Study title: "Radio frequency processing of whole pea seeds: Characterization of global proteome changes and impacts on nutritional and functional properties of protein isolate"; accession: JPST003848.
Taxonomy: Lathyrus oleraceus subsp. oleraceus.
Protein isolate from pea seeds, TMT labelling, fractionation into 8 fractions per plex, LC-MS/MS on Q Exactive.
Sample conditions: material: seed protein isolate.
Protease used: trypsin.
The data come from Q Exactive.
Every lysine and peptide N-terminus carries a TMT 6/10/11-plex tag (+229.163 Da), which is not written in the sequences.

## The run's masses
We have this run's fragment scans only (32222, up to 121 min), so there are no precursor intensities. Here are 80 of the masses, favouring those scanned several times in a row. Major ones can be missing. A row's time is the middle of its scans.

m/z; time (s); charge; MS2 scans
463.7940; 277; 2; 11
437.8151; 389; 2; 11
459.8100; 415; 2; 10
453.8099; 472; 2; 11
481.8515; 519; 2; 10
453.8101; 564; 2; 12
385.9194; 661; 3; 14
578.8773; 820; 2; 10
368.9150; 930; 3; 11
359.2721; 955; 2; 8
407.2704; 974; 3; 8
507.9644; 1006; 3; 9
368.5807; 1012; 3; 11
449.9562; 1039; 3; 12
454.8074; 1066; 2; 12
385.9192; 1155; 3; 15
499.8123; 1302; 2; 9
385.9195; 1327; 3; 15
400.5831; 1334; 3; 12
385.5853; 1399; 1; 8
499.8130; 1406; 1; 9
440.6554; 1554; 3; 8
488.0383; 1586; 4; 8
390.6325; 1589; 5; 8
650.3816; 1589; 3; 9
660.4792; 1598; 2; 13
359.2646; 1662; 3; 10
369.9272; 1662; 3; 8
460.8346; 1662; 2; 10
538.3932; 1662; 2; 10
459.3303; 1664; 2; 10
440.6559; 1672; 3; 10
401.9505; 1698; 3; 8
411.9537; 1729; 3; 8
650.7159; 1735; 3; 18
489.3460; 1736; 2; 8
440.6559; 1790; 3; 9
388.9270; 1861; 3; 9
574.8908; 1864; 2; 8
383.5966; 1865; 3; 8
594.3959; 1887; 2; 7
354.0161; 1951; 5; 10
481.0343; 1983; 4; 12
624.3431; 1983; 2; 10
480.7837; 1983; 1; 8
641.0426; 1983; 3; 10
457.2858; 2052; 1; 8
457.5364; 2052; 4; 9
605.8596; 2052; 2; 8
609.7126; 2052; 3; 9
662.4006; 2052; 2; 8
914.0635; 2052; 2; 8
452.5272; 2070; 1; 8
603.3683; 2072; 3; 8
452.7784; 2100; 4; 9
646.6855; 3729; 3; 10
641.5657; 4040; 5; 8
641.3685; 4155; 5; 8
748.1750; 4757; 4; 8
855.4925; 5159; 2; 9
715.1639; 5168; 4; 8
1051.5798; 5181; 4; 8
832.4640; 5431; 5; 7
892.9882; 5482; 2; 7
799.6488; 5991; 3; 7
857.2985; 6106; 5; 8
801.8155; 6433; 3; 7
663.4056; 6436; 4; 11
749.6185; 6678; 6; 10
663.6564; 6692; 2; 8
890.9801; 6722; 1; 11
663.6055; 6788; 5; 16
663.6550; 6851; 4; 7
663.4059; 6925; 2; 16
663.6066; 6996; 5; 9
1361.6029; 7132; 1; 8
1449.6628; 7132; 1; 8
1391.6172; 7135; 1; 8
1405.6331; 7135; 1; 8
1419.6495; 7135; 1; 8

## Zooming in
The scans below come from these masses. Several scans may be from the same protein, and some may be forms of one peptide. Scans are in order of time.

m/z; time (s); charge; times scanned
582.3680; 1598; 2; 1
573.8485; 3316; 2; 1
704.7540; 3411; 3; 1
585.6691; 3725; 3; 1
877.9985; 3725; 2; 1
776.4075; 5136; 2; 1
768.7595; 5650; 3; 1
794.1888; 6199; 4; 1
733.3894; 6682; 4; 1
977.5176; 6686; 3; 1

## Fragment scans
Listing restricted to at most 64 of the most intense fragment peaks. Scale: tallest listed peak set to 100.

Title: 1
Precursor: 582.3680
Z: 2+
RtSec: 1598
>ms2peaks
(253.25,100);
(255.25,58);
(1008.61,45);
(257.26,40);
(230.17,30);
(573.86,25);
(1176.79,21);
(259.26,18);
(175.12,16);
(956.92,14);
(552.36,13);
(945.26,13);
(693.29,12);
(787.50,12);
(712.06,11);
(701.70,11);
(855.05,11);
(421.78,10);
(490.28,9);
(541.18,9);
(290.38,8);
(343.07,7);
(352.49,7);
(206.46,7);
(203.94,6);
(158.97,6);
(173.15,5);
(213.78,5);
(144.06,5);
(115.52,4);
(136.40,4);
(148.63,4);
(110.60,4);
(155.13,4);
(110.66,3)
Peaks accounted for: none
First choice: no peptide assigned

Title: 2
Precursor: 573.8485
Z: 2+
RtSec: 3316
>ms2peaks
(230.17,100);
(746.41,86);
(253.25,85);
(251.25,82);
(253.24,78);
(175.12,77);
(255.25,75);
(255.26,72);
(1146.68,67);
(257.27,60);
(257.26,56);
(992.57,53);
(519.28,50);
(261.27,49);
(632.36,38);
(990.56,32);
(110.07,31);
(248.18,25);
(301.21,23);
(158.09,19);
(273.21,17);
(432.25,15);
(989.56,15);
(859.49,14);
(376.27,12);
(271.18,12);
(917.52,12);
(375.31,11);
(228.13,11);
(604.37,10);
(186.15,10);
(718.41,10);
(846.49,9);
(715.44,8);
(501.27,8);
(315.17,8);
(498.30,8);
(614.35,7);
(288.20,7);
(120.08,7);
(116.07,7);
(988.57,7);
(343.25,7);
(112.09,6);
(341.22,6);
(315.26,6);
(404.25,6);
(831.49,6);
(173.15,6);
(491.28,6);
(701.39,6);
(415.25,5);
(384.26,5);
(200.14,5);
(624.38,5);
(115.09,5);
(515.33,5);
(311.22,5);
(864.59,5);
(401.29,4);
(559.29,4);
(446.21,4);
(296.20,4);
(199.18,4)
Peaks accounted for: 175.12 -> y1 | 288.20 -> y2 | 401.29 -> y3 | 515.33 -> y4 | 715.44 -> y6 | 846.49 -> y7 | 301.21 -> b1 | 432.25 -> b2 | 519.28 -> b3 | 632.36 -> b4 | 746.41 -> b5 | 859.49 -> b6 | 158.09 -> y1-NH3 | 271.18 -> y2-NH3 | 384.26 -> y3-NH3 | 498.30 -> y4-NH3 | 501.27 -> b3-H2O | 614.35 -> b4-H2O | 273.21 -> a1 | 404.25 -> a2 | 491.28 -> a3 | 604.37 -> a4 | 718.41 -> a5 | 831.49 -> a6 | 1146.68 -> precursor | 315.17 -> int(SIN) | 341.22 -> int(INL) | 446.21 -> int(MSIN) | 112.09 -> imm. R-NH3 | 230.17 -> cleaved tag
First choice: AMSINLLR
Certainty: very strong, 99%

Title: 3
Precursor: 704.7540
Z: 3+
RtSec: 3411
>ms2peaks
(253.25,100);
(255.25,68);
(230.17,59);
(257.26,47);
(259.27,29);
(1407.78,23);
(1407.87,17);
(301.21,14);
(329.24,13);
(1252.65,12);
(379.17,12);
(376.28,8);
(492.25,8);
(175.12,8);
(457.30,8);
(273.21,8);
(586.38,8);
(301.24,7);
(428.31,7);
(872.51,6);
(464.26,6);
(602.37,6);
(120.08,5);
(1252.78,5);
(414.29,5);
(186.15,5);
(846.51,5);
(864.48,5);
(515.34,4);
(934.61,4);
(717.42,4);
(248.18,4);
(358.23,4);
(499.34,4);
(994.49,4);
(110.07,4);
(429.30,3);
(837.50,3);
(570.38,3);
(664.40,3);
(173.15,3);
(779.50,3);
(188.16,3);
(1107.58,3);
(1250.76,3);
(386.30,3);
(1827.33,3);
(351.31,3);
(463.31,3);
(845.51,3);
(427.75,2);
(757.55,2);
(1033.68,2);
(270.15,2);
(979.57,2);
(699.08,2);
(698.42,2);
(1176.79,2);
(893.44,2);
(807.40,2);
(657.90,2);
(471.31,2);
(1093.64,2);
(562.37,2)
Peaks accounted for: 376.28 -> y1 | 934.61 -> y4 | 1033.68 -> y5 | 698.42 -> y8++ | 329.24 -> b1 | 428.31 -> b2 | 499.34 -> b3 | 586.38 -> b4 | 717.42 -> b5 | 864.48 -> b6 | 301.24 -> a1 | 699.08 -> precursor-NH3+++ | 120.08 -> imm. F | 230.17 -> cleaved tag
First choice: VVASMFNTVSNKK
Certainty: strong, 90%
Probably mixed in: AGVIFQVSK, charge 2, m/z 703.94; its peaks: 358.23 -> b2 | 457.30 -> b3 | 463.31 -> y2 | 562.37 -> y3 | 570.38 -> b4 | 837.50 -> y5 | 845.51 -> b6

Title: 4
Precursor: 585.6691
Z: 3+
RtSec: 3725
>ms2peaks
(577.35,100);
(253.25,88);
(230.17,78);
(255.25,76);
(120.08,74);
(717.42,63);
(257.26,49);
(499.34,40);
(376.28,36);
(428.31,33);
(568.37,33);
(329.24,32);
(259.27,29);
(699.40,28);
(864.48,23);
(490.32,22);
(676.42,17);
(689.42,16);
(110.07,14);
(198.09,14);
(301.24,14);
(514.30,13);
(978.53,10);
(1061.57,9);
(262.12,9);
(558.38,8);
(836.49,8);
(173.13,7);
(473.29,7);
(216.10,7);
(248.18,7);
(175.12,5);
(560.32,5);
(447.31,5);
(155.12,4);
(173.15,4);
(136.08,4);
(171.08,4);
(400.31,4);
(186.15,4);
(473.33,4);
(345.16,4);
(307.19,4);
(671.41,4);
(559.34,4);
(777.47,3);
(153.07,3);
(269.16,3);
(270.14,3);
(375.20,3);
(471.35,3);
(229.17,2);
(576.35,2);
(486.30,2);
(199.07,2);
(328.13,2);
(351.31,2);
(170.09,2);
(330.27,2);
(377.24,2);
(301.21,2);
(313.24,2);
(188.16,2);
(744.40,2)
Compared with scan 3, this peptide measures about 357.25 Da lighter. Shared peaks include scan 3's b1, b2, b3, b5, b6 and y1. Shifted by that mass: scan 3's y4 to 577.35 (y3 here), y5 to 676.42 (y4 here).
Peaks accounted for: 376.28 -> y1 | 490.32 -> y2 | 577.35 -> y3 | 676.42 -> y4 | 777.47 -> y5 | 329.24 -> b1 | 428.31 -> b2 | 499.34 -> b3 | 717.42 -> b5 | 864.48 -> b6 | 978.53 -> b7 | 473.29 -> y2-NH3 | 559.34 -> y3-H2O | 560.32 -> y3-NH3 | 568.37 -> b4-H2O | 699.40 -> b5-H2O | 1061.57 -> b8-H2O | 301.24 -> a1 | 400.31 -> a2 | 471.35 -> a3 | 689.42 -> a5 | 836.49 -> a6 | 198.09 -> int(NT-H2O) | 216.10 -> int(NT) | 262.12 -> int(FN) | 120.08 -> imm. F | 230.17 -> cleaved tag
First choice: VVASMFNTVSNK
Certainty: very strong, 99%

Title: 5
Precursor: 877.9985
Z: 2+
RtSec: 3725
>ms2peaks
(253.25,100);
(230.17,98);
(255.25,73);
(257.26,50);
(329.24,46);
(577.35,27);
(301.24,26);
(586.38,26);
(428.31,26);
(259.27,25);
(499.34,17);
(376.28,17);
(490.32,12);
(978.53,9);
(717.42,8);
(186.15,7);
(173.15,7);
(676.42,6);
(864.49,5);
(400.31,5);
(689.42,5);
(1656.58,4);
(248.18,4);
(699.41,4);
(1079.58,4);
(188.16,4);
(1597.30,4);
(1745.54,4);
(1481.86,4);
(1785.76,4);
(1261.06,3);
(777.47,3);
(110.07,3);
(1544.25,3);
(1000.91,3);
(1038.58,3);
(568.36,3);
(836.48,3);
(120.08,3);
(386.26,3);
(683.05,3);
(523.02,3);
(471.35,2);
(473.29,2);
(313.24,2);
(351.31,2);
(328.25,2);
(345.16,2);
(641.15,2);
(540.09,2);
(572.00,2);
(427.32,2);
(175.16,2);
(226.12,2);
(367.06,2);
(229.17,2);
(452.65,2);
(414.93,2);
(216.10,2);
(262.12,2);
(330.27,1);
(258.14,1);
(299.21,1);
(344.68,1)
The same neutral mass as scan 4, in a different charge state and at about the same time. Shared peaks include that scan's b5, b6, b7, y1, y2, y3, y4 and y5.
Peaks accounted for: 376.28 -> y1 | 490.32 -> y2 | 577.35 -> y3 | 676.42 -> y4 | 777.47 -> y5 | 1038.58 -> y7 | 329.24 -> b1 | 428.31 -> b2 | 499.34 -> b3 | 586.38 -> b4 | 717.42 -> b5 | 864.49 -> b6 | 978.53 -> b7 | 1079.58 -> b8 | 473.29 -> y2-NH3 | 568.36 -> b4-H2O | 699.41 -> b5-H2O | 301.24 -> a1 | 400.31 -> a2 | 471.35 -> a3 | 689.42 -> a5 | 258.14 -> int(VAS) | 120.08 -> imm. F | 230.17 -> cleaved tag
First choice: VVASMFNTVSNK
Certainty: very strong, 99%

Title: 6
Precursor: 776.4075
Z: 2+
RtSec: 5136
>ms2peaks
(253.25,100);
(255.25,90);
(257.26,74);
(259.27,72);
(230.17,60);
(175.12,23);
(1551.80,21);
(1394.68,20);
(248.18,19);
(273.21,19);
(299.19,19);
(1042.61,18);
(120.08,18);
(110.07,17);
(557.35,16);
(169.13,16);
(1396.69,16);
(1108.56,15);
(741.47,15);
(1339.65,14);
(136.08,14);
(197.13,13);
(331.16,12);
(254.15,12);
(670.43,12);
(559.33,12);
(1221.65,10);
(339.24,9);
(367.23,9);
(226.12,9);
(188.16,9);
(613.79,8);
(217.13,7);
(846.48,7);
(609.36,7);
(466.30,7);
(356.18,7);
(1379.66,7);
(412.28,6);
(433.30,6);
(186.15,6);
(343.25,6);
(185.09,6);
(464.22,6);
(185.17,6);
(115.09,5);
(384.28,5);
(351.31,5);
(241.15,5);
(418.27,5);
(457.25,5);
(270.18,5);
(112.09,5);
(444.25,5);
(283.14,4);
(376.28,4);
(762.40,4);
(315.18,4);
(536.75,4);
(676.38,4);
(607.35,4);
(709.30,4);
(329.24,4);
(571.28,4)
Peaks accounted for: none
First choice: no peptide assigned

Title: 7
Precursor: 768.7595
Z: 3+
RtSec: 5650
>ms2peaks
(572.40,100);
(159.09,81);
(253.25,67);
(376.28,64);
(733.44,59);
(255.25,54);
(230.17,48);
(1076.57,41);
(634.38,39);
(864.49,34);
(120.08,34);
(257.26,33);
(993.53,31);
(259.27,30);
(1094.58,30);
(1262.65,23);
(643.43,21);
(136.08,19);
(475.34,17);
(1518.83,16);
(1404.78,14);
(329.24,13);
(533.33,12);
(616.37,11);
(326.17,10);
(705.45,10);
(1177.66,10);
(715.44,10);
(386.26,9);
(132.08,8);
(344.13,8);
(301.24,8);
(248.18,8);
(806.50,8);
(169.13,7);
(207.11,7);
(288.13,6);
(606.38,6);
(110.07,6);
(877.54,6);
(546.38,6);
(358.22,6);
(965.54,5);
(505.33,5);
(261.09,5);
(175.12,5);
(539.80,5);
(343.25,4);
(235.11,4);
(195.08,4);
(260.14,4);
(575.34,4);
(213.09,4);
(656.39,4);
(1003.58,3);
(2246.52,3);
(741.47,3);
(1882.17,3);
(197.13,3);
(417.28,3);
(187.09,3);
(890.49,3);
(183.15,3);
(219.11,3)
Peaks accounted for: 376.28 -> y1 | 475.34 -> y2 | 572.40 -> y3 | 643.43 -> y4 | 806.50 -> y5 | 877.54 -> y6 | 329.24 -> b1 | 386.26 -> b2 | 533.33 -> b3 | 634.38 -> b4 | 733.44 -> b5 | 864.49 -> b6 | 993.53 -> b7 | 1094.58 -> b8 | 616.37 -> b4-H2O | 715.44 -> b5-H2O | 1076.57 -> b8-H2O | 1262.65 -> b9-H2O | 301.24 -> a1 | 505.33 -> a3 | 606.38 -> a4 | 705.45 -> a5 | 965.54 -> a7 | 169.13 -> int(PV-CO) | 197.13 -> int(PV) | 207.11 -> int(AY-CO) | 219.11 -> int(FA) | 235.11 -> int(AY) | 260.14 -> int(TW-CO) | 261.09 -> int(ME) | 288.13 -> int(TW) | 120.08 -> imm. F | 136.08 -> imm. Y | 159.09 -> imm. W | 230.17 -> cleaved tag
First choice: VGFTVMETWFAYAPVK
Certainty: very strong, 99%

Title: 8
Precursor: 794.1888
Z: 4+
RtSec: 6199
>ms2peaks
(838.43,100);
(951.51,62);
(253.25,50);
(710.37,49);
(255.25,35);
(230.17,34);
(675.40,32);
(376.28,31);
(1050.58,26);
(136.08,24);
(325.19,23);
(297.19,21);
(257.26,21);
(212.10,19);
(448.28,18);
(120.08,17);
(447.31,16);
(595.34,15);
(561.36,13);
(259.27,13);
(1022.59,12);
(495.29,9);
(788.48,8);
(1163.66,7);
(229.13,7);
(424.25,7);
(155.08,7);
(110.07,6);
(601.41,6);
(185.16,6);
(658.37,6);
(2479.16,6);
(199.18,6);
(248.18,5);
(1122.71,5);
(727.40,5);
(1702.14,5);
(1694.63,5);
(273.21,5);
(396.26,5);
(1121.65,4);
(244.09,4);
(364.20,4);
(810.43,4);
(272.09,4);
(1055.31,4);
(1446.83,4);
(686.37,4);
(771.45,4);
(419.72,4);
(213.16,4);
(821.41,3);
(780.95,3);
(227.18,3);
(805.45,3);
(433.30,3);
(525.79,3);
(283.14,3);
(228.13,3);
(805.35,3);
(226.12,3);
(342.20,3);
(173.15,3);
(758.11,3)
Peaks accounted for: 376.28 -> y1 | 447.31 -> y2 | 561.36 -> y3 | 675.40 -> y4 | 788.48 -> y5 | 1022.59 -> y7 | 1121.65 -> y8 | 448.28 -> b2 | 595.34 -> b3 | 710.37 -> b4 | 838.43 -> b5 | 951.51 -> b6 | 1050.58 -> b7 | 1163.66 -> b8 | 658.37 -> y4-NH3 | 771.45 -> y5-NH3 | 273.21 -> a1 | 810.43 -> a5 | 155.08 -> int(PG) | 185.16 -> int(LV-CO) | 199.18 -> int(LL-CO) | 212.10 -> int(PGG) | 213.16 -> int(LV) | 227.18 -> int(LL) | 228.13 -> int(IN) | 244.09 -> int(DQ) | 325.19 -> int(PGGL) | 342.20 -> int(LLD) | 424.25 -> int(PGGLV) | 495.29 -> int(PGGLVA) | 120.08 -> imm. F | 136.08 -> imm. Y | 230.17 -> cleaved tag
First choice: AFFDQLVLLDSSYPGGLVAYINNAK
Certainty: very strong, 99%

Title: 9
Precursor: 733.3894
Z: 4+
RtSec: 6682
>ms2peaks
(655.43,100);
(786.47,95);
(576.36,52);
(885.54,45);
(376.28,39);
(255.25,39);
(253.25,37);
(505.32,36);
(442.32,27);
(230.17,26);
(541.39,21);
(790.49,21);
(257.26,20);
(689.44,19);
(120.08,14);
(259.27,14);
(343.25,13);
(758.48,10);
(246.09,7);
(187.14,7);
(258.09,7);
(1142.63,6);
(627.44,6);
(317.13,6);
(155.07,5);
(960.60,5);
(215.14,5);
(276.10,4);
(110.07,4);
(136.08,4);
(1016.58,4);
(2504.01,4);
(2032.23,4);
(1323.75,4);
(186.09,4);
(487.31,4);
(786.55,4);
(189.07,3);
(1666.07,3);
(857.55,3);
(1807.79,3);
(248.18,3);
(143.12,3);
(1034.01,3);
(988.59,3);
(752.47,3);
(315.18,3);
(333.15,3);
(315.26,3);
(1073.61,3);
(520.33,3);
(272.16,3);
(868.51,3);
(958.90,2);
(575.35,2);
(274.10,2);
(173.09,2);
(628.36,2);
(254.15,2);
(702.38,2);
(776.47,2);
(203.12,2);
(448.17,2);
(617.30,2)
Peaks accounted for: 376.28 -> y1 | 505.32 -> y2 | 576.36 -> y3 | 689.44 -> y4 | 790.49 -> y5 | 960.60 -> y7 | 343.25 -> b1 | 442.32 -> b2 | 541.39 -> b3 | 655.43 -> b4 | 786.47 -> b5 | 885.54 -> b6 | 1016.58 -> b7 | 1073.61 -> b8 | 487.31 -> y2-H2O | 868.51 -> b6-NH3 | 1142.63 -> b9-H2O | 315.26 -> a1 | 627.44 -> a4 | 758.48 -> a5 | 857.55 -> a6 | 988.59 -> a7 | 186.09 -> int(NA) | 187.14 -> int(LT-CO) | 189.07 -> int(MG) | 215.14 -> int(LT) | 246.09 -> int(NM) | 254.15 -> int(GLT-H2O) | 258.09 -> int(MGS-H2O) | 272.16 -> int(GLT) | 274.10 -> int(SEG) | 276.10 -> int(MGS) | 317.13 -> int(MNA) | 333.15 -> int(NAF) | 448.17 -> int(MMNA) | 120.08 -> imm. F | 230.17 -> cleaved tag
First choice: LVVNMVMGSMMNAFSEGLTLAEK
Certainty: very strong, 99%

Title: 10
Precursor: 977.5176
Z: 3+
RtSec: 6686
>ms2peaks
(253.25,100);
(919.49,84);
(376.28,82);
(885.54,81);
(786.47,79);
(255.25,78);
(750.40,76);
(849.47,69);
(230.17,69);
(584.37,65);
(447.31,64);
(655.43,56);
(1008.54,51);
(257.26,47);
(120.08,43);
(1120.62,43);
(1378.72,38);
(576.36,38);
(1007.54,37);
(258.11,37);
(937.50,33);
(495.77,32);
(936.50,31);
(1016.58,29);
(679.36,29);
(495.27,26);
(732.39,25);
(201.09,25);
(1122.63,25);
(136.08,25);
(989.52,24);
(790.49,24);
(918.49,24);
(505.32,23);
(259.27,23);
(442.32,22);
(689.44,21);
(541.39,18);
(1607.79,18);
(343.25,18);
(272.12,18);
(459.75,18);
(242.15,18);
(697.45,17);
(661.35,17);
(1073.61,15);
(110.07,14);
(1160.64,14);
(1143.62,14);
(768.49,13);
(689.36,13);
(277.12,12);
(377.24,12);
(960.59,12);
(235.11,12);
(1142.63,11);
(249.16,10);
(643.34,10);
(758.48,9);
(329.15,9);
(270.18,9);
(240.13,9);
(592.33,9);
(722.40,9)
The same neutral mass as scan 9, at another charge and at about the same time. Recurring here: scan 9's b7, b8, y1, y2, y3, y4, y5 and y7.
Peaks accounted for: 376.28 -> y1 | 505.32 -> y2 | 576.36 -> y3 | 689.44 -> y4 | 790.49 -> y5 | 960.59 -> y7 | 343.25 -> b1 | 442.32 -> b2 | 541.39 -> b3 | 655.43 -> b4 | 786.47 -> b5 | 885.54 -> b6 | 1016.58 -> b7 | 1073.61 -> b8 | 1160.64 -> b9 | 1607.79 -> b13 | 1142.63 -> b9-H2O | 758.48 -> a5 | 120.08 -> imm. F | 230.17 -> cleaved tag
First choice: LVVNMVMGSMMNAFSEGLTLAEK
Certainty: very strong, 99%

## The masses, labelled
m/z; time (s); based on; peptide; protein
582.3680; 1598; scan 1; no label; -
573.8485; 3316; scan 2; AMSINLLR; Oxidoreductase glyr1 (A0A9D5AX55)
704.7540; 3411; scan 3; VVASMFNTVSNKK; UDP-glucose 6-dehydrogenase (A0A9D4Y3M5)
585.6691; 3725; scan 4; VVASMFNTVSNK; UDP-glucose 6-dehydrogenase (A0A9D4Y3M5)
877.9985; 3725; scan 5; VVASMFNTVSNK; UDP-glucose 6-dehydrogenase (A0A9D4Y3M5)
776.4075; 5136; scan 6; no label; -
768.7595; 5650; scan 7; VGFTVMETWFAYAPVK; USP
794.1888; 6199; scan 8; AFFDQLVLLDSSYPGGLVAYINNAK; USP
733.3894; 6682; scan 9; LVVNMVMGSMMNAFSEGLTLAEK; Oxidoreductase glyr1 (A0A9D5AX55)
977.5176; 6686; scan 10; LVVNMVMGSMMNAFSEGLTLAEK; Oxidoreductase glyr1 (A0A9D5AX55)

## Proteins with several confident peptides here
- Scans 2, 9 and 10: 2 peptides of Oxidoreductase glyr1 (KIW84_045388, A0A9D5AX55). These scans cover residues 14-21 and 170-192 of its 284 residues.
- Scans 3, 4 and 5: 2 peptides of UDP-glucose 6-dehydrogenase (KIW84_036069, A0A9D4Y3M5). These scans cover residues 314-326 of its 480 residues.
- Scans 7 and 8: 2 peptides of UDP-sugar pyrophospharylase (USP, Q5W915). These scans cover residues 47-71 and 415-430 of its 600 residues.